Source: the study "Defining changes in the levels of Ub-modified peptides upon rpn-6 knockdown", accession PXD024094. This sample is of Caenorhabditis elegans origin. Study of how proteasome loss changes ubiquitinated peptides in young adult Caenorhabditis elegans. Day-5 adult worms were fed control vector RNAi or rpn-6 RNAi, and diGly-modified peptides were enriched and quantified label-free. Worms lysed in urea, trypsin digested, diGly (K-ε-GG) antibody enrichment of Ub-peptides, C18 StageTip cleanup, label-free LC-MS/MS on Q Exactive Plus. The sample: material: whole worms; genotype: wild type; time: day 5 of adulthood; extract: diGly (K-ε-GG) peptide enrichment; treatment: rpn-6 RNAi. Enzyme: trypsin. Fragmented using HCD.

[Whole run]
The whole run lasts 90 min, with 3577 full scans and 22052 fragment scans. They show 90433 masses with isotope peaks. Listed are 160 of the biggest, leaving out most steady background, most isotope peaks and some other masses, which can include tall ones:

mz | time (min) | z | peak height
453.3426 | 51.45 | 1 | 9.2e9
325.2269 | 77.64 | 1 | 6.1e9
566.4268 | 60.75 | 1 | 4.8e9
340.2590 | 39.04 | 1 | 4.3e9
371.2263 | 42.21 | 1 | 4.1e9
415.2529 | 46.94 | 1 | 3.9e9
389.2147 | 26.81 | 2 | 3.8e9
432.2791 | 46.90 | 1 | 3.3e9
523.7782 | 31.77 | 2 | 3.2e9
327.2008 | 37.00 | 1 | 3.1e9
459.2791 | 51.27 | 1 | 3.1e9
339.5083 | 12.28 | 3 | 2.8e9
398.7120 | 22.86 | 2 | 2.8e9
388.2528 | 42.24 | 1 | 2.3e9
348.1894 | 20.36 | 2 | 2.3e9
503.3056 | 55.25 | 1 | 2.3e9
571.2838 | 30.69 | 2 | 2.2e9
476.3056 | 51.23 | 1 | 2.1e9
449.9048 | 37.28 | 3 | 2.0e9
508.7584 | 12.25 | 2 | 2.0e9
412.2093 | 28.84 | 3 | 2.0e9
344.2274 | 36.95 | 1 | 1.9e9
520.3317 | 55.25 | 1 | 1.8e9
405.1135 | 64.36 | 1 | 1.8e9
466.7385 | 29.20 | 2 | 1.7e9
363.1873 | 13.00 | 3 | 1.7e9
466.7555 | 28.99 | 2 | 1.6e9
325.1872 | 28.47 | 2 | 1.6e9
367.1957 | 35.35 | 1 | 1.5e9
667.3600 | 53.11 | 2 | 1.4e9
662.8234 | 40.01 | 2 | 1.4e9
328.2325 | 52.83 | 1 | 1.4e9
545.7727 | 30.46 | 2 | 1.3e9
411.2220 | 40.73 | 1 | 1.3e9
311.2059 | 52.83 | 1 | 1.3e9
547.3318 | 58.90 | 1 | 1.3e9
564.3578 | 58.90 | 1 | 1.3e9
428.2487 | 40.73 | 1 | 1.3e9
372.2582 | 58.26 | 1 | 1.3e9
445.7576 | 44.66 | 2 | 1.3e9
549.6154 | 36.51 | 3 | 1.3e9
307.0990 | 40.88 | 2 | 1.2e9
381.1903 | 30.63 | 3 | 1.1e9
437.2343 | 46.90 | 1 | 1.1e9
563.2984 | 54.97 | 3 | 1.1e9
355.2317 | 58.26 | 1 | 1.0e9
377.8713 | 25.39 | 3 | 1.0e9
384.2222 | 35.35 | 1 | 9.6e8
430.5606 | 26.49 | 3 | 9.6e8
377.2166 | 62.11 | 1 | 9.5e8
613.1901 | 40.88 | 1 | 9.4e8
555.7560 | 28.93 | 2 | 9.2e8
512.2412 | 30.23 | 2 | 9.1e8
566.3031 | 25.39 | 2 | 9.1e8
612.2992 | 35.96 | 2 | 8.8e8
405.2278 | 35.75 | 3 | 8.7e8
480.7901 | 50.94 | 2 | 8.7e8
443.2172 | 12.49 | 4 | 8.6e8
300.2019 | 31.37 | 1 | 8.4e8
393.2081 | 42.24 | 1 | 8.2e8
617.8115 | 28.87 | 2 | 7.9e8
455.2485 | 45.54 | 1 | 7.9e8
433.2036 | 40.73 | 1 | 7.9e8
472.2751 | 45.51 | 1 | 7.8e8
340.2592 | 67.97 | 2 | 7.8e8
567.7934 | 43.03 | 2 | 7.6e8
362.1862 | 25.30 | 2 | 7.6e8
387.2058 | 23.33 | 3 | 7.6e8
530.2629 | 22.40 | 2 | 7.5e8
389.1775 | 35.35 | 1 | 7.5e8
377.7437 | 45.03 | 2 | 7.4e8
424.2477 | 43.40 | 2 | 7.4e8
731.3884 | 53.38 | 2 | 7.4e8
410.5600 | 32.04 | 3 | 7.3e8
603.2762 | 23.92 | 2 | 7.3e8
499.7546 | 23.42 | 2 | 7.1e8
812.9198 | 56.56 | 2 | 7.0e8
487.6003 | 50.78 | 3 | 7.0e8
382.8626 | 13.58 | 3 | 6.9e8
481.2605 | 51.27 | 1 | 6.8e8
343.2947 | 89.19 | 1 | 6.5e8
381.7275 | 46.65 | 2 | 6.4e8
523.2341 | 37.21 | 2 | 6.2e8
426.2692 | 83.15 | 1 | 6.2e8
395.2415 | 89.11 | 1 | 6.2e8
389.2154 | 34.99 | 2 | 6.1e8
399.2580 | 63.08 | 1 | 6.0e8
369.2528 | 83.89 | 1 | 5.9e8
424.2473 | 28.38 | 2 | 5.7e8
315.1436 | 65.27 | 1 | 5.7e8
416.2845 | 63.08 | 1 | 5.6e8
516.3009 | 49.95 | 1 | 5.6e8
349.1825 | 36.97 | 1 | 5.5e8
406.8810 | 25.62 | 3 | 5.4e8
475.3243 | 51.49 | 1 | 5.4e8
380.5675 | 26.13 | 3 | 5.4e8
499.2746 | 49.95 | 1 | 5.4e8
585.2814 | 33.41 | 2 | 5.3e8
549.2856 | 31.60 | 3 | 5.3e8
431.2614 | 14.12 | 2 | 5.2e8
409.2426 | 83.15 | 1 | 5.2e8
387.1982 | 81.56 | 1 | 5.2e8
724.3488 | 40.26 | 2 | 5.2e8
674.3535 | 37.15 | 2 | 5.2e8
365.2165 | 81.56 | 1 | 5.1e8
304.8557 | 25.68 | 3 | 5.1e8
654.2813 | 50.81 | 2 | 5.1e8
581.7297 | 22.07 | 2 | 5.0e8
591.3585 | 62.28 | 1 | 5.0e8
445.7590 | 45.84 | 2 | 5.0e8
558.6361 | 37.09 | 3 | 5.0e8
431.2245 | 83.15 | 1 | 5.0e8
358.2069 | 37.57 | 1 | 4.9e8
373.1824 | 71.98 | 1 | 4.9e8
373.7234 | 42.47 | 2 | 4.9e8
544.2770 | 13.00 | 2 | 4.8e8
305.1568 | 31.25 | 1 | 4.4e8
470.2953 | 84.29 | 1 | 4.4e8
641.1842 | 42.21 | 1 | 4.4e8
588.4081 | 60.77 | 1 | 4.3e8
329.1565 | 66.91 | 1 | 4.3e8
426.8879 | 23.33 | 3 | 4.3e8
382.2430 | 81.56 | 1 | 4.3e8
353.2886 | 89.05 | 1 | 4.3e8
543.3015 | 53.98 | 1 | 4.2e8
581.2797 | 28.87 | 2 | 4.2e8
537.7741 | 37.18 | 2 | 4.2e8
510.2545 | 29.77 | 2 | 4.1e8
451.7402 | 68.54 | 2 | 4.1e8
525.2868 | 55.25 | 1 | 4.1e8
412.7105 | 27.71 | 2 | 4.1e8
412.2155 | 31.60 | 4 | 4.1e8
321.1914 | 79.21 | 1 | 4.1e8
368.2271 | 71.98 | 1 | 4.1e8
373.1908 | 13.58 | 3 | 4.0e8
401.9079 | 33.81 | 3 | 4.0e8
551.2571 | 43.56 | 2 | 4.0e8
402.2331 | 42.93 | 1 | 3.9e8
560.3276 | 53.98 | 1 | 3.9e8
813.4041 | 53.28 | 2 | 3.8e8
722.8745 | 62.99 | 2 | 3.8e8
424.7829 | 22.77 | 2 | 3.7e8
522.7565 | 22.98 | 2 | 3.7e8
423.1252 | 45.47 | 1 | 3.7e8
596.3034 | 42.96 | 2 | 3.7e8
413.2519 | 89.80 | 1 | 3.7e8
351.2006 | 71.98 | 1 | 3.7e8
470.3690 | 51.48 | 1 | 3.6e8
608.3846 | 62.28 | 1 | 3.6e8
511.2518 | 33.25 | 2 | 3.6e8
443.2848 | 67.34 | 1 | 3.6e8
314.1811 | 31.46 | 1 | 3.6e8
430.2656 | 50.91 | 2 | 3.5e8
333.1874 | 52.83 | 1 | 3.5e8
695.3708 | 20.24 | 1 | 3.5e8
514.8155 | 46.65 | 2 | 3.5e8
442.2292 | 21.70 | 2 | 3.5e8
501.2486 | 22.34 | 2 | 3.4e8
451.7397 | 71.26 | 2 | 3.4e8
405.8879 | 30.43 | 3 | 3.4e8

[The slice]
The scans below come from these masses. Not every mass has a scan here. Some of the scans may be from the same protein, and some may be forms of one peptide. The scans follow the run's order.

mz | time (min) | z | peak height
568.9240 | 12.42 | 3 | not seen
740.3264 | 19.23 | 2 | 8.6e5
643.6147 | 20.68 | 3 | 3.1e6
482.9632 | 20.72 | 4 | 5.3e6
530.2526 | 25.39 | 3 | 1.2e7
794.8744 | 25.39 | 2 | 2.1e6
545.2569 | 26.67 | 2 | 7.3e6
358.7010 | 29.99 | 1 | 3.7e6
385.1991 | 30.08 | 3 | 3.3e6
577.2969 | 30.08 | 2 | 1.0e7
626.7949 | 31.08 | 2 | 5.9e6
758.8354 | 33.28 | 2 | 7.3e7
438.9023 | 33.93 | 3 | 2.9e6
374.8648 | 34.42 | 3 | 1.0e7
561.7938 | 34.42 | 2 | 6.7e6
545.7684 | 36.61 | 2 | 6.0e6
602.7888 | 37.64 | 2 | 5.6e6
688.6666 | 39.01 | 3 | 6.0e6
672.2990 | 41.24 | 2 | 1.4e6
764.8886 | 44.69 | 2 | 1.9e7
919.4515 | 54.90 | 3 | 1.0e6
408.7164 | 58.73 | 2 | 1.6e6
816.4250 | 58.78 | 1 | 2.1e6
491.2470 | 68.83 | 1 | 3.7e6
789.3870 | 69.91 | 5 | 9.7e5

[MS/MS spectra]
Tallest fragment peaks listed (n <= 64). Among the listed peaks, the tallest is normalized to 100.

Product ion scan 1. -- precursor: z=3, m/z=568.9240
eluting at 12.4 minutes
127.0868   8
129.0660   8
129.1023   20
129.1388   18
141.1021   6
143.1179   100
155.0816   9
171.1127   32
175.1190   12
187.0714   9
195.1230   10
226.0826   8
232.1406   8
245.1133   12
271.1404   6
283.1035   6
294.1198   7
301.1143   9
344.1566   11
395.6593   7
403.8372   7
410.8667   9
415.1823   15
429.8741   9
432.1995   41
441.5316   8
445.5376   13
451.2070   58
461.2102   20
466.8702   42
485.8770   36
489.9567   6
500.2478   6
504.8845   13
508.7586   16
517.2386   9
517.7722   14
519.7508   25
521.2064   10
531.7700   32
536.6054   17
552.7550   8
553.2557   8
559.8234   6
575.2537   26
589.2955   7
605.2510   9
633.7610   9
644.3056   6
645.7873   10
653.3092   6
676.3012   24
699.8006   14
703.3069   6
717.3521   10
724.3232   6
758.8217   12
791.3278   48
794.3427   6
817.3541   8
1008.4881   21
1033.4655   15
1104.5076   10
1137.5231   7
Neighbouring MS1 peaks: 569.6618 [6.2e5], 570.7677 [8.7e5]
Shortlist:
  AVEN(+0.98)GEAK(+114.04)DTNGNDR [55%]
  AVENGEAK(+114.04)DTNGNDR as its M+1 isotope [30%]
Protein: Uncharacterized protein T28D9.1 (T28D9.1, Q10020)
Identified fragments under the best match: a2 = 143.1179, b2 = 171.1127, y1 = 175.1190, b4 = 415.1823, y4 = 461.2102, int(GEAK(+114.04)) = 500.2478, y8²⁺ = 517.2386, y9²⁺ = 552.7550, y9²⁺ iso1 = 553.2557, y5 = 575.2537, y11²⁺ = 645.7873, y6 = 676.3012, y12²⁺ = 703.3069, y13-H2O²⁺ = 758.8217, y7 = 791.3278, y14²⁺ = 817.3541, y8 = 1033.4655, y9 = 1104.5076

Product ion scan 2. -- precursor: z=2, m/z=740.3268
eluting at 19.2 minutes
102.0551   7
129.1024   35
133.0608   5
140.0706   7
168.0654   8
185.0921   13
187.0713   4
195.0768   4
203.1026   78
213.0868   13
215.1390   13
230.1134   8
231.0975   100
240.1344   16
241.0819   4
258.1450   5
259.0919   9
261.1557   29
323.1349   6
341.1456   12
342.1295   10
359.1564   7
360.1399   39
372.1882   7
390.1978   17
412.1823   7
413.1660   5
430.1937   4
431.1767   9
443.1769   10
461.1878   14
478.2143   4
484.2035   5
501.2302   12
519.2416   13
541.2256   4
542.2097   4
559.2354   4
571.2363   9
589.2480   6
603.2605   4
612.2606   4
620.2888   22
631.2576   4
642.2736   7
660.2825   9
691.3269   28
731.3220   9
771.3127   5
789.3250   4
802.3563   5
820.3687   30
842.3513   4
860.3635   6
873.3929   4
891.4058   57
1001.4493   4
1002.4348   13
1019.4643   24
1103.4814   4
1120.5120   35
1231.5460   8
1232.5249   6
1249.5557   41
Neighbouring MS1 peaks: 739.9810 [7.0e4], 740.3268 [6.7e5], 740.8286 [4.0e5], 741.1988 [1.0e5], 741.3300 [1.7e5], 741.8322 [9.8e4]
Shortlist:
  TEETQAEATEEKN [99%]
Protein: Uncharacterized protein T28D9.1 (T28D9.1, Q10020)
Identified fragments: E immonium = 102.0551, y1 = 133.0608, a2 = 203.1026, b2-H2O = 213.0868, int(TQ) = 230.1134, b2 = 231.0975, int(EK-H2O) = 240.1344, int(EE-H2O) = 241.0819, int(EK) = 258.1450, int(EE) = 259.0919, y2 = 261.1557, int(ETQ-H2O) = 341.1456, b3-H2O = 342.1295, int(ETQ) = 359.1564, b3 = 360.1399, y3-H2O = 372.1882, y3 = 390.1978, int(ETQA) = 430.1937, int(EATE) = 431.1767, b4-H2O = 443.1769, b4 = 461.1878, y4-H2O = 501.2302, y4 = 519.2416, b5-H2O = 571.2363, b5 = 589.2480, y5-NH3 = 603.2605, y5 = 620.2888, b6-H2O = 642.2736, b6 = 660.2825, y6 = 691.3269, prec-H2O²⁺ = 731.3220, b7-H2O = 771.3127, b7 = 789.3250, y7-H2O = 802.3563, y7 = 820.3687, b8-H2O = 842.3513, b8 = 860.3635, y8-H2O = 873.3929, y8 = 891.4058, y9-H2O = 1001.4493, y9-NH3 = 1002.4348, y9 = 1019.4643, y10-NH3 = 1103.4814, y10 = 1120.5120, y11-H2O = 1231.5460, y11-NH3 = 1232.5249, y11 = 1249.5557

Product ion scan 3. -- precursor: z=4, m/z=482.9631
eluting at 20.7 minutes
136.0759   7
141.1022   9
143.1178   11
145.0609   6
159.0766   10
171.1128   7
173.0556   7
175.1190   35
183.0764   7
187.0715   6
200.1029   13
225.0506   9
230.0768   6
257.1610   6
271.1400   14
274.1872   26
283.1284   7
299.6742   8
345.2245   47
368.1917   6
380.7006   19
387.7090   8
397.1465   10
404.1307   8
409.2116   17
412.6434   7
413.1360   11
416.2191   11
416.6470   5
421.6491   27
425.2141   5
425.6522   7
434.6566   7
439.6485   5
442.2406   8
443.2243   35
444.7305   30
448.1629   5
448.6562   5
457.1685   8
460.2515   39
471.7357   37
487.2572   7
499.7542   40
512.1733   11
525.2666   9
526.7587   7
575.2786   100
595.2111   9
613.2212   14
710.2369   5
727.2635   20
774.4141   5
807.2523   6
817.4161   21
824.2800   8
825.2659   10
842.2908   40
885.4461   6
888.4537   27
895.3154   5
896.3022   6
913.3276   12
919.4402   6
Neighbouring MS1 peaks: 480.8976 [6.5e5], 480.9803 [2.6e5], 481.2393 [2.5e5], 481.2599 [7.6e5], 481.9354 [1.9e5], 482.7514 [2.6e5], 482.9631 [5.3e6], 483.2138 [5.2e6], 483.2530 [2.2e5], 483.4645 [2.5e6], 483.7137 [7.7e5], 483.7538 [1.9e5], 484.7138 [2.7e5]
Shortlist:
  DGSHDTNDAQAK(+114.04)DDAVR [99%]
Protein: Annexin (nex-1, G5EEA8)
Identified fragments: int(AV-CO) = 143.1178, a2 = 145.0609, int(DA-CO) = 159.0766, int(AV) = 171.1128, b2 = 173.0556, y1 = 175.1190, int(DA) = 187.0715, int(AQ) = 200.1029, int(ND) = 230.0768, y2-NH3 = 257.1610, int(AQA) = 271.1400, y2 = 274.1872, y3 = 345.2245, b4 = 397.1465, y6²⁺ = 409.2116, b8-H2O²⁺ = 412.6434, b8-NH3²⁺ = 413.1360, b8²⁺ = 421.6491, y4-H2O = 442.2406, y4-NH3 = 443.2243, y7²⁺ = 444.7305, b9-H2O²⁺ = 448.1629, b9-NH3²⁺ = 448.6562, b9²⁺ = 457.1685, y4 = 460.2515, y8-H2O²⁺ = 499.7542, b5 = 512.1733, y5 = 575.2786, b6-H2O = 595.2111, b6 = 613.2212, b7-NH3 = 710.2369, b7 = 727.2635, y6 = 817.4161, b8-H2O = 824.2800, b8-NH3 = 825.2659, b8 = 842.2908, y7 = 888.4537, b9-H2O = 895.3154, b9-NH3 = 896.3022, b9 = 913.3276

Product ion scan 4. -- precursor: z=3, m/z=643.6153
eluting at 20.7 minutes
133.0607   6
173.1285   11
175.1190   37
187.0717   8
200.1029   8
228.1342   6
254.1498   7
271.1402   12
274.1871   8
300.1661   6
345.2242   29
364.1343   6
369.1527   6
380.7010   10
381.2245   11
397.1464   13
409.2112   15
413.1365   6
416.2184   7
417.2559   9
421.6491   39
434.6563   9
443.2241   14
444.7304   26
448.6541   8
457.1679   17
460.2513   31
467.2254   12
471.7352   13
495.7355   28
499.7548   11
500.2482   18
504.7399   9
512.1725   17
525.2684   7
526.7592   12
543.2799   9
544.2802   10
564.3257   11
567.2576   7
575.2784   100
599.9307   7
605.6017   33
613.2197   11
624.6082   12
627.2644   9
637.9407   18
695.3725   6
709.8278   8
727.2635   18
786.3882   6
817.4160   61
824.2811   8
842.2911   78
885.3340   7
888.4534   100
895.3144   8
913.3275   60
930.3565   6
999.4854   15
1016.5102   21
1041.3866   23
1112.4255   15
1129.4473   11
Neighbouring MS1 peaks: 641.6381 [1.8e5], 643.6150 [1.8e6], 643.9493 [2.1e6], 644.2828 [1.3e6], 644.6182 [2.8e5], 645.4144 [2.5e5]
The same neutral mass as scan 3, in a different charge state and at about the same time. Shared peaks include scan 3's y2, y3, y4, y5, y6, y6²⁺, y7 and y7²⁺.
Shortlist:
  DGSHDTNDAQAK(+114.04)DDAVR [99%]
Protein: Annexin (nex-1, G5EEA8)
Identified fragments: y1 = 175.1190, int(DA) = 187.0717, int(AQ) = 200.1029, int(AQA) = 271.1402, y2 = 274.1871, y3 = 345.2242, b7²⁺ = 364.1343, a4 = 369.1527, b4 = 397.1464, y6²⁺ = 409.2112, b8-NH3²⁺ = 413.1365, b8²⁺ = 421.6491, y4-NH3 = 443.2241, y7²⁺ = 444.7304, b9-NH3²⁺ = 448.6541, b9²⁺ = 457.1679, y4 = 460.2513, y8-H2O²⁺ = 499.7548, y8-NH3²⁺ = 500.2482, b5 = 512.1725, y9²⁺ = 544.2802, y5 = 575.2784, b6 = 613.2197, prec-NH3³⁺ = 637.9407, b7 = 727.2635, y6 = 817.4160, b8-H2O = 824.2811, b8 = 842.2911, a9 = 885.3340, y7 = 888.4534, b9-H2O = 895.3144, b9 = 913.3275, y8-NH3 = 999.4854, y8 = 1016.5102, b10 = 1041.3866, b11 = 1112.4255

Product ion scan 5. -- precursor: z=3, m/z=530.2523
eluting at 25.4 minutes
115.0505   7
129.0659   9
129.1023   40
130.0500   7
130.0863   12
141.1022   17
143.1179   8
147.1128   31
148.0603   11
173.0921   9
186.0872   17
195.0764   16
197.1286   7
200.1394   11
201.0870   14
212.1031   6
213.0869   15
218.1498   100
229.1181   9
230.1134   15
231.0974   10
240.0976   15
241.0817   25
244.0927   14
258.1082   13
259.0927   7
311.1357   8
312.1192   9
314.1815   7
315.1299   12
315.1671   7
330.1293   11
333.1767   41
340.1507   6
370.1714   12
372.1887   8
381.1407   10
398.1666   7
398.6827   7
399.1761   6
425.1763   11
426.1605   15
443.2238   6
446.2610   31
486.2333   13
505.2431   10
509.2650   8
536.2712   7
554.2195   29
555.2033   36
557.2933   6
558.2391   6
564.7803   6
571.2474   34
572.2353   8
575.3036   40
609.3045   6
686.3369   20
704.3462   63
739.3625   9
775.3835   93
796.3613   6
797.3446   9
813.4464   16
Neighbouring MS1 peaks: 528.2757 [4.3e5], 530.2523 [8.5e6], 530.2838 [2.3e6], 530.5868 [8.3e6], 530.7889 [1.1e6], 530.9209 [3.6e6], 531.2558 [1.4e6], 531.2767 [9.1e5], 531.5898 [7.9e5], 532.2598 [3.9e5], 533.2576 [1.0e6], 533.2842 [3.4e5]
Shortlist:
  QEANEK(+114.04)AEEIDAK [99%]
Protein: V-type proton ATPase subunit E (vha-8, Q95X44)
Identified fragments: y1-H2O = 129.1023, y1-NH3 = 130.0863, y1 = 147.1128, int(EA-CO) = 173.0921, int(AN) = 186.0872, y2-H2O = 200.1394, int(EA) = 201.0870, y2 = 218.1498, int(ID) = 229.1181, a2 = 230.1134, int(EE-CO) = 231.0974, b2-H2O = 240.0976, b2-NH3 = 241.0817, int(NE) = 244.0927, b2 = 258.1082, int(EE) = 259.0927, b3-H2O = 311.1357, b3-NH3 = 312.1192, int(K(+114.04)A) = 314.1815, int(EAN) = 315.1299, y3-H2O = 315.1671, int(AEE) = 330.1293, y3 = 333.1767, int(EK(+114.04)) = 372.1887, b6-H2O²⁺ = 398.6827, b6-NH3²⁺ = 399.1761, b4-H2O = 425.1763, b4-NH3 = 426.1605, int(EK(+114.04)A) = 443.2238, y4 = 446.2610, int(NEK(+114.04)) = 486.2333, y8²⁺ = 509.2650, b5-H2O = 554.2195, b5-NH3 = 555.2033, y5-H2O = 557.2933, y9-H2O²⁺ = 564.7803, b5 = 572.2353, y5 = 575.3036, y6-H2O = 686.3369, y6 = 704.3462, y7 = 775.3835, b6-H2O = 796.3613, b6-NH3 = 797.3446

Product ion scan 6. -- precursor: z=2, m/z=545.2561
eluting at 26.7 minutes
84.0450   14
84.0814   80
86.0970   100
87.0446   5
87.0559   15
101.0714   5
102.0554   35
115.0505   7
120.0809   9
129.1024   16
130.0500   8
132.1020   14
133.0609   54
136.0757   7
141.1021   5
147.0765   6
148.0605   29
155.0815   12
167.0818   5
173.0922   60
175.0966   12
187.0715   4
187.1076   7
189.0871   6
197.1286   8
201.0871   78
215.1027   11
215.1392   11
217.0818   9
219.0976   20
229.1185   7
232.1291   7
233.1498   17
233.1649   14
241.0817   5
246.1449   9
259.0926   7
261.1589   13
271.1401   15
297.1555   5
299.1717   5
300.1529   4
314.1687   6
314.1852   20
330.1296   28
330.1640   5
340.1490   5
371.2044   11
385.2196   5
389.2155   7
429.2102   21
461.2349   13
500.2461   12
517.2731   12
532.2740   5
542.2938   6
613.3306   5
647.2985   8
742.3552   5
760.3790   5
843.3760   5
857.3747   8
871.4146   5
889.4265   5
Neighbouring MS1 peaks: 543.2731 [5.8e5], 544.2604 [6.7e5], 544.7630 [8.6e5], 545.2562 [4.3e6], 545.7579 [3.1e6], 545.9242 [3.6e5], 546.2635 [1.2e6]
Shortlist:
  AEEIDAK(+114.04)AE [99%]
Protein: V-type proton ATPase subunit E (vha-8, Q95X44)
Identified fragments: E-H2O immonium = 84.0450, L/I immonium = 86.0970, E immonium = 102.0554, y1-H2O = 130.0500, y1 = 148.0605, a2 = 173.0922, b2 = 201.0871, y2 = 219.0976, int(IDA) = 300.1529, b3 = 330.1296, int(AK(+114.04)A) = 385.2196, int(DAK(+114.04)) = 429.2102, y3 = 461.2349, int(DAK(+114.04)A) = 500.2461, y4 = 532.2740, int(IDAK(+114.04)) = 542.2938, y5 = 647.2985, y6 = 760.3790, b7 = 871.4146, y7 = 889.4265

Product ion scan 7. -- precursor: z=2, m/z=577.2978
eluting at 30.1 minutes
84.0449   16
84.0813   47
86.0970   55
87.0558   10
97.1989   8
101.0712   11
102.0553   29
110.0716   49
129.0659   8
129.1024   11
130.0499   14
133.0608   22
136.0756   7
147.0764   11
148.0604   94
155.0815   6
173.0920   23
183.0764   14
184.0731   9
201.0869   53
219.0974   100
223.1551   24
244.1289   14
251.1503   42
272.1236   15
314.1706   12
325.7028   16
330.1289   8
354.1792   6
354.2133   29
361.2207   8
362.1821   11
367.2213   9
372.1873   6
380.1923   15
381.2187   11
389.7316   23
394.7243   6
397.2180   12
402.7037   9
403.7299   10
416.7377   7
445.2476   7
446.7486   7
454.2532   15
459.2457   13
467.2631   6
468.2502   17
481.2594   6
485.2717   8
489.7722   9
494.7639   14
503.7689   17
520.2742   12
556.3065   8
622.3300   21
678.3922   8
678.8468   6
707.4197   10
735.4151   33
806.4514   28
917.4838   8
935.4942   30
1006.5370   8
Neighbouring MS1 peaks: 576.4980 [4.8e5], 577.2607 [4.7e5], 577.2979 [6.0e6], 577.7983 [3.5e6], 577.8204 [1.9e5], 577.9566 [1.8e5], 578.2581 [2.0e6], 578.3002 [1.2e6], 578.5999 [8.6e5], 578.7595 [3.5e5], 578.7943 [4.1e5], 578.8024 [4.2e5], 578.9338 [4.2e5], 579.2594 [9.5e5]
Shortlist:
  HLEK(+114.04)IAEAE [99%]
Protein: long-chain-fatty-acid--CoA ligase (acs-4, Q20121)
Identified fragments: E-H2O immonium = 84.0449, L/I immonium = 86.0970, E immonium = 102.0553, H immonium = 110.0716, y1-H2O = 130.0499, y1 = 148.0604, y2-H2O = 201.0869, y2 = 219.0974, a2 = 223.1551, b2 = 251.1503, int(AEA) = 272.1236, int(IAE) = 314.1706, y3-H2O = 330.1289, int(EK(+114.04)-H2O) = 354.1792, b3-H2O = 362.1821, int(EK(+114.04)) = 372.1873, b3 = 380.1923, b6-H2O²⁺ = 394.7243, b6²⁺ = 403.7299, b7-H2O²⁺ = 459.2457, int(LEK(+114.04)-H2O) = 467.2631, b7²⁺ = 468.2502, int(LEK(+114.04)) = 485.2717, b8-H2O²⁺ = 494.7639, b8²⁺ = 503.7689, int(EK(+114.04)IA) = 556.3065, b4 = 622.3300, a5 = 707.4197, b5 = 735.4151, b6 = 806.4514, b7-H2O = 917.4838, b7 = 935.4942, b8 = 1006.5370

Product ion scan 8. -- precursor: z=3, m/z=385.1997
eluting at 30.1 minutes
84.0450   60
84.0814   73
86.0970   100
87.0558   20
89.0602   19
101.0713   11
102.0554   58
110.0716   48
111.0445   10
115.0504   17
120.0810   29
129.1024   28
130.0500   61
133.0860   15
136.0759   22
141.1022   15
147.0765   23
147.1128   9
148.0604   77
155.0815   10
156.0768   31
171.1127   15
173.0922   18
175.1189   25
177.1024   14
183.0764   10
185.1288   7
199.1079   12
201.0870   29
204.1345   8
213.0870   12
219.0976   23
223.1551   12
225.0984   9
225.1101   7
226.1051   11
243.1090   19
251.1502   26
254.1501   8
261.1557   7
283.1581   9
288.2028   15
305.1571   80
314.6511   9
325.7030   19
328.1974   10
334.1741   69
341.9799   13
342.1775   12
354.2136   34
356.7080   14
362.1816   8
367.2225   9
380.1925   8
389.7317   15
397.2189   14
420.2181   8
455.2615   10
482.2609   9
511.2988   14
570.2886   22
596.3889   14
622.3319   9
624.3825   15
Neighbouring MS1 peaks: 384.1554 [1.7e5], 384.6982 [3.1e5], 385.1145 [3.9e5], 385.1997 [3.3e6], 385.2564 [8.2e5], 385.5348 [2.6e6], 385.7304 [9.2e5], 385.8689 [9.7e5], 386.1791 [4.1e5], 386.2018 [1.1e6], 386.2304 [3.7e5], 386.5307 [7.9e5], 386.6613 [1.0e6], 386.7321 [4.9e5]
The same neutral mass as scan 7, in a different charge state and at about the same time. The peaks in common include that scan's b2, b3, b4, y1 and y2.
Shortlist:
  HLEK(+114.04)IAEAE [99%]
Protein: long-chain-fatty-acid--CoA ligase (acs-4, Q20121)
Identified fragments: E-H2O immonium = 84.0450, L/I immonium = 86.0970, E immonium = 102.0554, H immonium = 110.0716, y1-H2O = 130.0500, y1 = 148.0604, y2-H2O = 201.0870, y2 = 219.0976, a2 = 223.1551, b2 = 251.1502, b3-H2O = 362.1816, b3 = 380.1925, b4 = 622.3319

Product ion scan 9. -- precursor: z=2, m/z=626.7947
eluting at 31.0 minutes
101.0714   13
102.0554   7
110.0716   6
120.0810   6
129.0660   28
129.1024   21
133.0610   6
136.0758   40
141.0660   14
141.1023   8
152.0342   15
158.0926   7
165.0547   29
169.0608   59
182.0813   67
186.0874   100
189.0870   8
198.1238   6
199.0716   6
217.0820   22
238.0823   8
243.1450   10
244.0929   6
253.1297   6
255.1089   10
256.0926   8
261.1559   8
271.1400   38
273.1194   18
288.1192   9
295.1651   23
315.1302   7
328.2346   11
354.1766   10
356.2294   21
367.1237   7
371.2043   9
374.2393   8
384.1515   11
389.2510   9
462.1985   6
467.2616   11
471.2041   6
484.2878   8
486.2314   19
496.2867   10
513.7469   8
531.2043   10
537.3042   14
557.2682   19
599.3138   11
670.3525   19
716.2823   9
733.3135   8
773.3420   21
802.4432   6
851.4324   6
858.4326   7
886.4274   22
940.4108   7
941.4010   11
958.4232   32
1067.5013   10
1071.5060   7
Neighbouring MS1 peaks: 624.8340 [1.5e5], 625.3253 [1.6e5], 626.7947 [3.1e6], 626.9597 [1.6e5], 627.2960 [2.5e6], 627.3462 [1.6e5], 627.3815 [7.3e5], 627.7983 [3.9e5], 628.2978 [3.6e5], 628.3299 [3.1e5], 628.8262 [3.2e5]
Shortlist:
  GQSEADQK(+114.04)IY [99%]
Protein: DAF-16/FOXO Controlled, germline Tumor affecting (dct-16, Q9XX57)
Identified fragments: Q immonium = 101.0714, E immonium = 102.0554, Y immonium = 136.0758, a2 = 158.0926, b2-NH3 = 169.0608, y1 = 182.0813, b2 = 186.0874, int(SE-CO) = 189.0870, int(SE-H2O) = 199.0716, int(SE) = 217.0820, int(DQ) = 244.0929, b3-H2O = 255.1089, b3-NH3 = 256.0926, b3 = 273.1194, int(SEA) = 288.1192, y2 = 295.1651, int(ADQ) = 315.1302, int(K(+114.04)I-CO) = 328.2346, int(K(+114.04)I) = 356.2294, int(QK(+114.04)) = 371.2043, b4-H2O = 384.1515, b8-NH3²⁺ = 471.2041, int(QK(+114.04)I) = 484.2878, int(DQK(+114.04)) = 486.2314, y3 = 537.3042, int(ADQK(+114.04)) = 557.2682, int(DQK(+114.04)I) = 599.3138, b7 = 716.2823, y6 = 851.4324, b8-H2O = 940.4108, b8-NH3 = 941.4010, b8 = 958.4232, y8 = 1067.5013, b9 = 1071.5060

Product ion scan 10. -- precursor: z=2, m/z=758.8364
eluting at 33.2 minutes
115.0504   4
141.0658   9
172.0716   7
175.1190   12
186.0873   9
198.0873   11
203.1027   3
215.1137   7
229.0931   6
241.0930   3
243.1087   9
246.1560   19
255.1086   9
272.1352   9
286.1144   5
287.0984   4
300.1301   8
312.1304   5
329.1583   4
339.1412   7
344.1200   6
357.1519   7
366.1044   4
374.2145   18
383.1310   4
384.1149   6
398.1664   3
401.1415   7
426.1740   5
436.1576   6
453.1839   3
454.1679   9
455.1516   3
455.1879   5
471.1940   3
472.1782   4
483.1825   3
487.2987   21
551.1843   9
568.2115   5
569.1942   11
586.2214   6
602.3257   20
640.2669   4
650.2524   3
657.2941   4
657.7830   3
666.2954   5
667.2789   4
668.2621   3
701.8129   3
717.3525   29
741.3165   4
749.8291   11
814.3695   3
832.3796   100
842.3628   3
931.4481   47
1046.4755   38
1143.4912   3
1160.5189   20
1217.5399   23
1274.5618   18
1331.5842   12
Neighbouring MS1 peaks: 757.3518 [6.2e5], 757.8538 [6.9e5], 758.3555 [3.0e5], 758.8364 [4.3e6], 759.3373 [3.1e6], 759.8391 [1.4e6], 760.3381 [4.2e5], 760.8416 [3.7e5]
Shortlist:
  QGGGGAGGSEEQ(+0.98)SAPAR [50%]
  another sequence or form [50%]
Protein: Eukaryotic translation initiation factor 3 subunit A (egl-45, P34339), if the peptide is right
Identified fragments: int(GGG) = 172.0716, y1 = 175.1190, b2 = 186.0873, a3 = 215.1137, int(GGGG) = 229.0931, b3 = 243.1087, y2 = 246.1560, a4 = 272.1352, b4 = 300.1301, a5 = 329.1583, b5-H2O = 339.1412, b5 = 357.1519, y15-H2O²⁺ = 657.2941, y15-NH3²⁺ = 657.7830, y15²⁺ = 666.2954, prec-H2O²⁺ = 749.8291, y12-NH3 = 1143.4912, y12 = 1160.5189, y13 = 1217.5399, y14 = 1274.5618, y15 = 1331.5842

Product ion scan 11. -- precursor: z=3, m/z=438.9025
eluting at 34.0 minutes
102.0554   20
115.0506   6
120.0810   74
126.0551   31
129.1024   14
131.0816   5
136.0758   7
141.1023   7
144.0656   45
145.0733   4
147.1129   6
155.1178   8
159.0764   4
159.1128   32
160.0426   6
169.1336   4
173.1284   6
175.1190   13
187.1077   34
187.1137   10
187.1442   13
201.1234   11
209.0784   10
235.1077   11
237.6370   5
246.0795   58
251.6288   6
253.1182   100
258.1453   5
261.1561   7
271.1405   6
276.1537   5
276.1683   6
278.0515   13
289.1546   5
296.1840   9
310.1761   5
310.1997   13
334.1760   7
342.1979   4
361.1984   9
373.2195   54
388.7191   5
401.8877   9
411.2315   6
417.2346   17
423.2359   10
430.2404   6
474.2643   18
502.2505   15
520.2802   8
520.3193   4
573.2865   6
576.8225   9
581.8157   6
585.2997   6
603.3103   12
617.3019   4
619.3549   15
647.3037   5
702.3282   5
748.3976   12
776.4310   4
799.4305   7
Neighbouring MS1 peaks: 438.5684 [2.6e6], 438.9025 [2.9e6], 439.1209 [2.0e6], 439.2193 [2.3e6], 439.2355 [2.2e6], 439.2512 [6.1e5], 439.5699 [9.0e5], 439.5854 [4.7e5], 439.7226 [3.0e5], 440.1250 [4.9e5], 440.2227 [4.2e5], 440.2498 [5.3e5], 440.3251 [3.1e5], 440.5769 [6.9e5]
Shortlist:
  ASVK(+114.04)IEAPEEK [80%]
  another sequence or form [20%]
Protein: K Homology domain-containing protein (imph-1, K8FE02), if the peptide is right
Identified fragments: E immonium = 102.0554, y1-H2O = 129.1024, a2 = 131.0816, y1 = 147.1129, b2 = 159.0764, y4²⁺ = 251.6288, b3 = 258.1453, y2 = 276.1537, y4 = 502.2505, b9²⁺ = 520.2802, y5 = 573.2865, y6 = 702.3282

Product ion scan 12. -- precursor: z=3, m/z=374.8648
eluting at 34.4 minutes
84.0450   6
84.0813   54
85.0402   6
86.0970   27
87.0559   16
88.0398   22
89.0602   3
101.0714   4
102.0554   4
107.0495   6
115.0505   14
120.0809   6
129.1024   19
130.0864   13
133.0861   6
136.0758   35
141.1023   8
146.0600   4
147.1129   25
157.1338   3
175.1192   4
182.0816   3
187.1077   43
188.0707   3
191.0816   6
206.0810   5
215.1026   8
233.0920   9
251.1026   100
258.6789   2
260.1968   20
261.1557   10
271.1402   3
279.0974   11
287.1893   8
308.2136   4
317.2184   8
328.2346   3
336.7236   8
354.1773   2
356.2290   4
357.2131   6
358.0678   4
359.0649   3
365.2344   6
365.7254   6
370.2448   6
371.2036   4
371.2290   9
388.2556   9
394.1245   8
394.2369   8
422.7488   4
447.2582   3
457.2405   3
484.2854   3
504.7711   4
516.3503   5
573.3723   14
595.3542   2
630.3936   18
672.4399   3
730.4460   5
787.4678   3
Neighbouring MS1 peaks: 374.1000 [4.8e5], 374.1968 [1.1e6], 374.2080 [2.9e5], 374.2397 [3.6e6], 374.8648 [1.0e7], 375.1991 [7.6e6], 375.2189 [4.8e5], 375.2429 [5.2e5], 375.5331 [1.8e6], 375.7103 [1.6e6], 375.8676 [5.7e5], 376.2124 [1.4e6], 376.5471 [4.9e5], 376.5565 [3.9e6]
Shortlist:
  DYDVK(+114.04)QLK [99%]
Protein: Annexin (nex-1, G5EEA8)
Identified fragments: Q-NH3 immonium = 84.0450, K-NH3 immonium = 84.0813, L/I immonium = 86.0970, a1 = 88.0398, Q immonium = 101.0714, y1-H2O = 129.1024, y1-NH3 = 130.0864, Y immonium = 136.0758, y1 = 147.1129, int(DV-CO) = 187.1077, int(DV) = 215.1026, a2 = 251.1026, y2 = 260.1968, b2 = 279.0974, y5²⁺ = 365.2344, y3-H2O = 370.2448, int(K(+114.04)Q) = 371.2036, y3-NH3 = 371.2290, y3 = 388.2556, b3 = 394.1245, y6²⁺ = 422.7488, int(DVK(+114.04)) = 457.2405, int(K(+114.04)QL) = 484.2854, y4 = 630.3936

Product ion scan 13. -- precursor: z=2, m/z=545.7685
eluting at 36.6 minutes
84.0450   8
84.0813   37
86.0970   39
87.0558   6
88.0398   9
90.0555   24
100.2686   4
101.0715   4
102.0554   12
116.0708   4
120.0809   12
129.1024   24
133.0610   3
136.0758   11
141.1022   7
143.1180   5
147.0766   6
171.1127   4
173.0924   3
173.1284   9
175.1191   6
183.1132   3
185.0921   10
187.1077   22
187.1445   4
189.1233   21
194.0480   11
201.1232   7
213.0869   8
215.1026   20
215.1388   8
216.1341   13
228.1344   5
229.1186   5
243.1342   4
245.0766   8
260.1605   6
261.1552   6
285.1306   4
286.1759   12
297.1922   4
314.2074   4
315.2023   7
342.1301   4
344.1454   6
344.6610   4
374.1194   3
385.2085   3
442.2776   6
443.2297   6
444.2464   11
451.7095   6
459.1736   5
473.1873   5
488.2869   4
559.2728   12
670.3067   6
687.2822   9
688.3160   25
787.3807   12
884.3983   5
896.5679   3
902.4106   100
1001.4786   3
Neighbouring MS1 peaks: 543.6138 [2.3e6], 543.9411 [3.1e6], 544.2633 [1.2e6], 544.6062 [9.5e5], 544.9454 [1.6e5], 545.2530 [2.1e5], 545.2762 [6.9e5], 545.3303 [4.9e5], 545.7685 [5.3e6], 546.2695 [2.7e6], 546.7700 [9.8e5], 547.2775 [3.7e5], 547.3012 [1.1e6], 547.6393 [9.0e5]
Shortlist:
  SKVEDEVDVA [99%]
Protein: Uncharacterized protein T28D9.1 (T28D9.1, Q10020)
Identified fragments: E-H2O immonium = 84.0450, K-NH3 immonium = 84.0813, D immonium = 88.0398, y1 = 90.0555, E immonium = 102.0554, y2-H2O = 171.1127, y2 = 189.1233, b2 = 216.1341, b3-H2O = 297.1922, b3 = 315.2023, int(VED) = 344.1454, b6²⁺ = 344.6610, int(EDE) = 374.1194, y4-H2O = 385.2085, b4 = 444.2464, b8²⁺ = 451.7095, int(DEVD) = 459.1736, int(VEDE) = 473.1873, b5 = 559.2728, b6-H2O = 670.3067, b6 = 688.3160, b7 = 787.3807, b8-H2O = 884.3983, b8 = 902.4106, b9 = 1001.4786

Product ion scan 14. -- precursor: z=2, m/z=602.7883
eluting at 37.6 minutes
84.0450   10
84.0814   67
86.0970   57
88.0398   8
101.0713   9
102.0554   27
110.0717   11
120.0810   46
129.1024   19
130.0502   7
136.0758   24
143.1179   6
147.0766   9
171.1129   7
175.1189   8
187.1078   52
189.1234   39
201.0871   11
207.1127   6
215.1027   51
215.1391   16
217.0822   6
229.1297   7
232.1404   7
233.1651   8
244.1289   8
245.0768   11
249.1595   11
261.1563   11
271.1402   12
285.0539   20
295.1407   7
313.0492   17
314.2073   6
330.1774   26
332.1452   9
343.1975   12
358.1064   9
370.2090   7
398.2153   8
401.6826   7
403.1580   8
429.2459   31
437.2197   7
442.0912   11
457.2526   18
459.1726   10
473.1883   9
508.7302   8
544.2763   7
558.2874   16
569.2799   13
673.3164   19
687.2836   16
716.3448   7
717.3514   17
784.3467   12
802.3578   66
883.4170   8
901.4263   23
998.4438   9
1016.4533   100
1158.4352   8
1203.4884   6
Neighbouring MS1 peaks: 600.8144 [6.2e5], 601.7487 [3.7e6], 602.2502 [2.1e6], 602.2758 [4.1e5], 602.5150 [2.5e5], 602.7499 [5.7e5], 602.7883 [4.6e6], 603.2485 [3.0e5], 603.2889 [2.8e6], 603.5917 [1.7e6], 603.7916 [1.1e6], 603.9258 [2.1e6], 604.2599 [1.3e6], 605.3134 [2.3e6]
Compared with scan 13, this peptide measures about 114.04 Da heavier. Shared peaks include scan 13's y2. Shifted by that mass: scan 13's b2 to 330.1774, b3 to 429.2459, b4 to 558.2874, b5 to 673.3164, b6 to 802.3578.
Shortlist:
  SK(+114.04)VEDEVDVA [99%]
Protein: Uncharacterized protein T28D9.1 (T28D9.1, Q10020)
Identified fragments: E-H2O immonium = 84.0450, D immonium = 88.0398, E immonium = 102.0554, y2-H2O = 171.1129, y2 = 189.1234, b2 = 330.1774, b6²⁺ = 401.6826, b3 = 429.2459, int(DEVD) = 459.1726, int(VEDE) = 473.1883, b8²⁺ = 508.7302, b4 = 558.2874, b5 = 673.3164, b6-H2O = 784.3467, b6 = 802.3578, b7-H2O = 883.4170, b7 = 901.4263, b8-H2O = 998.4438, b8 = 1016.4533

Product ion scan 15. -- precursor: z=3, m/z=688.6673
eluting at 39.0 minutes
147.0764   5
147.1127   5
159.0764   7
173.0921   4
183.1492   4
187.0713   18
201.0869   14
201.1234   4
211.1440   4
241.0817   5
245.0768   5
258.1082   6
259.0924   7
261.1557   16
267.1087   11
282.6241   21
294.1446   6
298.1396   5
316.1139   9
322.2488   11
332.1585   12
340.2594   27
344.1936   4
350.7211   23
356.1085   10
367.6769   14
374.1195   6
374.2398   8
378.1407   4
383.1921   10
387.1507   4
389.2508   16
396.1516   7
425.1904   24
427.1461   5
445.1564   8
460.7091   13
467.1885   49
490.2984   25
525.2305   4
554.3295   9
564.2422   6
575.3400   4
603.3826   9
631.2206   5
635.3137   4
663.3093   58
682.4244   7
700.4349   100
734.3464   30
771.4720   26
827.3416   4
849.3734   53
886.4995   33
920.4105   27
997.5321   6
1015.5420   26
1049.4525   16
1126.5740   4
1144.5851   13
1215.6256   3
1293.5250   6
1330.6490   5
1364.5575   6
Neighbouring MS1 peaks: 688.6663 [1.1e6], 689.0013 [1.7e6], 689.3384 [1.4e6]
Shortlist:
  HEEAPVADAEEDAPLTK(+114.04)K [98%]
Protein: Uncharacterized protein T28D9.1 (T28D9.1, Q10020)
Identified fragments: y1 = 147.1127, int(AD-CO) = 159.0764, int(EA-CO) = 173.0921, int(PL-CO) = 183.1492, int(AD) = 187.0713, int(EA) = 201.0869, int(PL) = 211.1440, int(EE-H2O) = 241.0817, int(ED) = 245.0768, int(ADA) = 258.1082, int(EE) = 259.0924, b2 = 267.1087, b5²⁺ = 282.6241, int(EAP) = 298.1396, int(DAE) = 316.1139, b6²⁺ = 332.1585, int(TK(+114.04)) = 344.1936, y5²⁺ = 350.7211, int(EED-H2O) = 356.1085, b7²⁺ = 367.6769, int(EED) = 374.1195, b3-H2O = 378.1407, int(PVAD) = 383.1921, int(ADAE) = 387.1507, y2 = 389.2508, b3 = 396.1516, b8²⁺ = 425.1904, int(DAEE) = 445.1564, b9²⁺ = 460.7091, b4 = 467.1885, y3 = 490.2984, b10²⁺ = 525.2305, int(PLTK(+114.04)) = 554.3295, b5 = 564.2422, y4 = 603.3826, a6 = 635.3137, b6 = 663.3093, y5-H2O = 682.4244, y5 = 700.4349, b7 = 734.3464, y6 = 771.4720, b8 = 849.3734, y7 = 886.4995, b9 = 920.4105, y8-H2O = 997.5321, y8 = 1015.5420, b10 = 1049.4525, y9-H2O = 1126.5740, y9 = 1144.5851, y10 = 1215.6256, b12 = 1293.5250, y11 = 1330.6490, b13 = 1364.5575

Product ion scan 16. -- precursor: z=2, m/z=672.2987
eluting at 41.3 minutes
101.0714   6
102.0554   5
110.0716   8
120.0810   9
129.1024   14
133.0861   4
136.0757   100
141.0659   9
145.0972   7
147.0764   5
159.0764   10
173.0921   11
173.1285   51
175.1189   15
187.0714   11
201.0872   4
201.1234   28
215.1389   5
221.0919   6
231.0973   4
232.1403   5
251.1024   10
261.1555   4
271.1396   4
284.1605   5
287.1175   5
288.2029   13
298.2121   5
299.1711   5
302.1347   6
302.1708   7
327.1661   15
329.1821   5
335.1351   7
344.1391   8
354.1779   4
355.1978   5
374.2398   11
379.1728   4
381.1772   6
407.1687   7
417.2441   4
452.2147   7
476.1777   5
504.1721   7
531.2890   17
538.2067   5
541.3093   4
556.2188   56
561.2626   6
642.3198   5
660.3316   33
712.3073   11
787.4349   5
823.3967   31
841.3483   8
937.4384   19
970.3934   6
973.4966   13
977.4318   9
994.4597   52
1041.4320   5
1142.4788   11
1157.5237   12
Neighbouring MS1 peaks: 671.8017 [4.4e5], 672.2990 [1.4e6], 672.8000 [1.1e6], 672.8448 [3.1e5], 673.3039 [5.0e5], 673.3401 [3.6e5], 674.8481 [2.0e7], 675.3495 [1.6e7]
Shortlist:
  ADYGNYENEIR [99%]
Protein: DUF19 domain-containing protein (CELE_T19B10.2, Q22562)
Identified fragments: E immonium = 102.0554, Y immonium = 136.0757, a2 = 159.0764, y1 = 175.1189, b2 = 187.0714, int(YG) = 221.0919, y2 = 288.2029, int(YGN) = 335.1351, y3 = 417.2441, b5-NH3 = 504.1721, y4 = 531.2890, y5-H2O = 642.3198, y5 = 660.3316, y6 = 823.3967, y7 = 937.4384, y8-NH3 = 977.4318, y8 = 994.4597, y9 = 1157.5237

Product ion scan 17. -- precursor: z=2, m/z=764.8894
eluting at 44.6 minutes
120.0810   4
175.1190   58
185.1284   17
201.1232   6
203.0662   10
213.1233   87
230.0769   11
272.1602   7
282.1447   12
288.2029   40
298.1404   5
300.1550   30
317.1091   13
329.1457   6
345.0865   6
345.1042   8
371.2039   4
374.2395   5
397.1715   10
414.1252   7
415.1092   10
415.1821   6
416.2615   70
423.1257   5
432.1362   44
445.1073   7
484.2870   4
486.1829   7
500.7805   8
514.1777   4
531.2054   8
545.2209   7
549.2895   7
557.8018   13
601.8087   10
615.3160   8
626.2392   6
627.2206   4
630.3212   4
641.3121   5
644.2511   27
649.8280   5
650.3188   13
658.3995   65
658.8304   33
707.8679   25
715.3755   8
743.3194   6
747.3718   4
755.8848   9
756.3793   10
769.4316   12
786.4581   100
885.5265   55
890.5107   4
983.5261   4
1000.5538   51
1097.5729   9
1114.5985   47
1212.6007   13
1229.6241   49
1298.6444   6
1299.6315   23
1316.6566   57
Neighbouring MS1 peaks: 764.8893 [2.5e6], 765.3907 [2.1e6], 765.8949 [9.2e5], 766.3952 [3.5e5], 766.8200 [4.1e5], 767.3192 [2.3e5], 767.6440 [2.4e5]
Shortlist:
  (+42.01)-GISDNDVQK(+114.04)QLR [99%]
Protein: V-type proton ATPase subunit E (vha-8, Q95X44)
Identified fragments: y1 = 175.1190, a2 = 185.1284, int(IS) = 201.1232, int(SD) = 203.0662, b2 = 213.1233, int(DN) = 230.0769, a3 = 272.1602, b3-H2O = 282.1447, y2 = 288.2029, b3 = 300.1550, int(SDN) = 317.1091, int(NDV) = 329.1457, int(DND) = 345.1042, int(QK(+114.04)) = 371.2039, b4-H2O = 397.1715, b4 = 415.1821, y3 = 416.2615, int(SDND) = 432.1362, int(K(+114.04)QL) = 484.2870, y7²⁺ = 500.7805, y8-NH3²⁺ = 549.2895, y8²⁺ = 557.8018, y9²⁺ = 615.3160, b6-H2O = 626.2392, b6-NH3 = 627.2206, b6 = 644.2511, y10-H2O²⁺ = 649.8280, y10-NH3²⁺ = 650.3188, y4 = 658.3995, y10²⁺ = 658.8304, y11²⁺ = 715.3755, b7 = 743.3194, prec-H2O²⁺ = 755.8848, prec-NH3²⁺ = 756.3793, y5-NH3 = 769.4316, y5 = 786.4581, y6 = 885.5265, y7-NH3 = 983.5261, y7 = 1000.5538, y8-NH3 = 1097.5729, y8 = 1114.5985, y9-NH3 = 1212.6007, y9 = 1229.6241, y10-H2O = 1298.6444, y10-NH3 = 1299.6315, y10 = 1316.6566

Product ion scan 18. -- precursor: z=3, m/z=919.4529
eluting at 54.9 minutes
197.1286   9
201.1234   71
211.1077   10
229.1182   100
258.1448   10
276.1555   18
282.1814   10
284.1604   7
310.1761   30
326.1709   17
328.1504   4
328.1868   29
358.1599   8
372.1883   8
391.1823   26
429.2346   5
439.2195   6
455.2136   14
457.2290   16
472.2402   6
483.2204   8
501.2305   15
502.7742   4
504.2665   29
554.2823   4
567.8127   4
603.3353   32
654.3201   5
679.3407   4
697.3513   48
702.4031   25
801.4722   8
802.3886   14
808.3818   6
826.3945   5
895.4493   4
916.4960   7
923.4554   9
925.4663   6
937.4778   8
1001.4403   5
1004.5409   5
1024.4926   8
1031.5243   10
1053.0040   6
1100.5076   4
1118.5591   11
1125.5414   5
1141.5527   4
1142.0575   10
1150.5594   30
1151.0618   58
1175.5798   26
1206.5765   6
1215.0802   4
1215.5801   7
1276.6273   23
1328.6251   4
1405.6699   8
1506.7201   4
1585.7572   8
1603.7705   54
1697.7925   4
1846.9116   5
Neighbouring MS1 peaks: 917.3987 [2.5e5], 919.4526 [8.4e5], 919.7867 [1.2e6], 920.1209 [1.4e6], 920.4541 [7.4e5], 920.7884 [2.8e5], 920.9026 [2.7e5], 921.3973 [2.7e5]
Shortlist:
  EVVEPVEEK(+114.04)PTETGSDDVVVIDEK [99%]
Protein: Uncharacterized protein T28D9.1 (T28D9.1, Q10020)
Identified fragments: int(PV) = 197.1286, a2 = 201.1234, b2-H2O = 211.1077, b2 = 229.1182, y2-H2O = 258.1448, y2 = 276.1555, b3-H2O = 310.1761, int(VEP) = 326.1709, int(PTE) = 328.1504, b3 = 328.1868, int(VEE) = 358.1599, int(EK(+114.04)) = 372.1883, y3 = 391.1823, a4 = 429.2346, b4-H2O = 439.2195, int(EPVE) = 455.2136, b4 = 457.2290, int(EEK(+114.04)-H2O) = 483.2204, int(EEK(+114.04)) = 501.2305, y4 = 504.2665, b5 = 554.2823, y5 = 603.3353, int(PVEEK(+114.04)) = 697.3513, y6 = 702.4031, y7 = 801.4722, y15²⁺ = 802.3886, y8 = 916.4960, y16²⁺ = 923.4554, y9 = 1031.5243, y10 = 1118.5591, y20-H2O²⁺ = 1141.5527, y20-NH3²⁺ = 1142.0575, y20²⁺ = 1150.5594, y20²⁺ iso1 = 1151.0618, y11 = 1175.5798, y21-NH3²⁺ = 1206.5765, y21²⁺ = 1215.0802, y21²⁺ iso1 = 1215.5801, y12 = 1276.6273, y13 = 1405.6699, y14 = 1506.7201, y15-H2O = 1585.7572, y15 = 1603.7705

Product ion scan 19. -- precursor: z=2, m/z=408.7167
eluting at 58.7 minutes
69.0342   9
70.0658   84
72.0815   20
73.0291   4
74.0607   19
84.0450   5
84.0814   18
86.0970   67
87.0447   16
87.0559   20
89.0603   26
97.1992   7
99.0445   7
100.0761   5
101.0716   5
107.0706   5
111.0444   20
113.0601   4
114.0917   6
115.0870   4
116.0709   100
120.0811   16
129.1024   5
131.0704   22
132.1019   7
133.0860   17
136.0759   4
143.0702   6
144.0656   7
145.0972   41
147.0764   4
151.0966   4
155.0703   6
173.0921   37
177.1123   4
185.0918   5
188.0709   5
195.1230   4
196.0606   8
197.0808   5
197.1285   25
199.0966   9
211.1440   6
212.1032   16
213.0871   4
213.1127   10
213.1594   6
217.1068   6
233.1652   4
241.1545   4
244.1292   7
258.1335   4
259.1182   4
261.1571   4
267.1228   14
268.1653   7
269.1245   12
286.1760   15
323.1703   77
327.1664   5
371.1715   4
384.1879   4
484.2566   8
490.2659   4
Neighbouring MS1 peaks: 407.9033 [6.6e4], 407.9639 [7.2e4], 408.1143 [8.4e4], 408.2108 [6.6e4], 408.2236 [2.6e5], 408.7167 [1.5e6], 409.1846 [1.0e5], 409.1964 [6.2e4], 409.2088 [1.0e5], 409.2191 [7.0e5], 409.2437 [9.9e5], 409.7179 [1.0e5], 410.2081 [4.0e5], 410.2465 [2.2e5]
Shortlist:
  TALFGPNP [95%]
Protein: V-type proton ATPase subunit E (vha-8, Q95X44)
Identified fragments: P immonium = 70.0658, a1 = 74.0607, L/I immonium = 86.0970, N immonium = 87.0559, y1 = 116.0709, F immonium = 120.0811, a2 = 145.0972, b2 = 173.0921, y2-H2O = 212.1032, y2-NH3 = 213.0871, b3-H2O = 268.1653, int(GPN) = 269.1245, b3 = 286.1760, y3 = 327.1664, y4 = 384.1879, b5 = 490.2659

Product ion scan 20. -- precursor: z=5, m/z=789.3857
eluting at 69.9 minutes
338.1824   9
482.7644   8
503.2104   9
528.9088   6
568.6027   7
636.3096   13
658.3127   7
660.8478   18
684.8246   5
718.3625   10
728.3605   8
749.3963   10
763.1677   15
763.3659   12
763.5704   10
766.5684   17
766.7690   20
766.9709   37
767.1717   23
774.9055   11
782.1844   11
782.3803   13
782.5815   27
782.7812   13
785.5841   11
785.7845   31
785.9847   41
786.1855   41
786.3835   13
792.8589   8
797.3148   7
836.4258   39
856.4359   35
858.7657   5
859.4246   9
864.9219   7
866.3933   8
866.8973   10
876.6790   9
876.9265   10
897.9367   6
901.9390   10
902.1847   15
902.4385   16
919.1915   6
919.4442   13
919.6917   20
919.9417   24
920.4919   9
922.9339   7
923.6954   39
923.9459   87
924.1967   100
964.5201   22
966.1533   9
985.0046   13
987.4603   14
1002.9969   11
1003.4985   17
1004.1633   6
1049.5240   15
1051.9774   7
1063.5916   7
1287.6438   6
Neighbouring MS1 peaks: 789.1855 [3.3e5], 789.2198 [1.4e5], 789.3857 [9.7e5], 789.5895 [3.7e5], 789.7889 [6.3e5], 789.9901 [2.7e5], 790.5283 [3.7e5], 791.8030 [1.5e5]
Shortlist:
  LHSTAGNHNDAHLTDFIEEKYLDEQVKSINEFAR as its M+1 isotope [99%]
Protein: Ferritin (ftn-2, Q9TYS3)
Identified fragments: b3 = 338.1824, y8²⁺ = 482.7644, b15³⁺ = 528.9088, y5 = 636.3096, y11²⁺ = 660.8478, b13²⁺ = 684.8246, y12²⁺ = 718.3625, y6 = 749.3963, y33⁵⁺ = 766.5684, y33⁵⁺ iso1 = 766.7690, y33⁵⁺ iso2 = 766.9709, y33⁵⁺ iso3 = 767.1717, y13²⁺ = 774.9055, prec-H2O⁵⁺ = 785.5841, prec-NH3⁵⁺ = 785.7845, prec-NH3⁵⁺ iso1 = 785.9847, prec-NH3⁵⁺ iso2 = 786.1855, prec-NH3⁵⁺ iso3 = 786.3835, b15²⁺ = 792.8589, y7 = 836.4258, y14²⁺ = 856.4359, y21³⁺ = 858.7657, b16²⁺ = 866.3933, b16²⁺ iso1 = 866.8973, y15²⁺ = 920.4919, b17²⁺ = 922.9339, y8 = 964.5201, y16²⁺ = 985.0046, b18²⁺ = 987.4603, y25³⁺ = 1004.1633, y17²⁺ = 1049.5240, b19²⁺ = 1051.9774, y9 = 1063.5916, y21²⁺ = 1287.6438

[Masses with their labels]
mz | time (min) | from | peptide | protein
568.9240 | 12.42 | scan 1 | AVEN(+0.98)GEAK(+114.04)DTNGNDR (uncertain) | T28D9.1
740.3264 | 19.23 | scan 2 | TEETQAEATEEKN | T28D9.1
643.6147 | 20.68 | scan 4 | DGSHDTNDAQAK(+114.04)DDAVR | nex-1
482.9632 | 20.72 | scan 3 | DGSHDTNDAQAK(+114.04)DDAVR | nex-1
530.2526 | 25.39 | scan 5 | QEANEK(+114.04)AEEIDAK | vha-8
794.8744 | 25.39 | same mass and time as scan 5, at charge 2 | QEANEK(+114.04)AEEIDAK | vha-8
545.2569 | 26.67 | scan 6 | AEEIDAK(+114.04)AE | vha-8
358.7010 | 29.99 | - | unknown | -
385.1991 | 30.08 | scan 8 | HLEK(+114.04)IAEAE | acs-4
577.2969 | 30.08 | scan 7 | HLEK(+114.04)IAEAE | acs-4
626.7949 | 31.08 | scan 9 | GQSEADQK(+114.04)IY | dct-16
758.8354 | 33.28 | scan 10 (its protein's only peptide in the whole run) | QGGGGAGGSEEQ(+0.98)SAPAR (uncertain) | egl-45, if the peptide is right (rests on one peptide)
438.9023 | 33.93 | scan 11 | ASVK(+114.04)IEAPEEK (uncertain) | imph-1, if the peptide is right
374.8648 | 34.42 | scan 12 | DYDVK(+114.04)QLK | nex-1
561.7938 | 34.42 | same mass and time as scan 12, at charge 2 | DYDVK(+114.04)QLK | nex-1
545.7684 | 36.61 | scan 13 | SKVEDEVDVA | T28D9.1
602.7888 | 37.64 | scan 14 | SK(+114.04)VEDEVDVA | T28D9.1
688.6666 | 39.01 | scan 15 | HEEAPVADAEEDAPLTK(+114.04)K | T28D9.1
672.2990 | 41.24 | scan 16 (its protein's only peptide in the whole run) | ADYGNYENEIR | DUF19 domain-containing protein (Q22562) (rests on one peptide)
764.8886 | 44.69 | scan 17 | (+42.01)-GISDNDVQK(+114.04)QLR | vha-8
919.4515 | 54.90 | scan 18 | EVVEPVEEK(+114.04)PTETGSDDVVVIDEK | T28D9.1
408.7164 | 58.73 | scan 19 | TALFGPNP | vha-8
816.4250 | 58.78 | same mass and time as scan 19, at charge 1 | TALFGPNP | vha-8
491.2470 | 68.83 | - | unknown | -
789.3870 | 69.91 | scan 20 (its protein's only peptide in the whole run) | LHSTAGNHNDAHLTDFIEEKYLDEQVKSINEFAR as its M+1 isotope | ftn-2 (rests on one peptide)

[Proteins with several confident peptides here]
- Scans 1, 2, 13, 14, 15 and 18: 5 peptides of Uncharacterized protein T28D9.1 (T28D9.1, Q10020). These scans cover residues 14-37, 46-58, 70-84 and 91-118 of its 129 residues.
- Scans 3, 4 and 12: 2 peptides of Annexin (nex-1, G5EEA8). These scans cover residues 87-94 and 159-175 of its 322 residues.
- Scans 5, 6, 17 and 19: 4 peptides of V-type proton ATPase subunit E (vha-8, Q95X44). These scans cover residues 2-13, 21-35 and 213-220 of its 226 residues.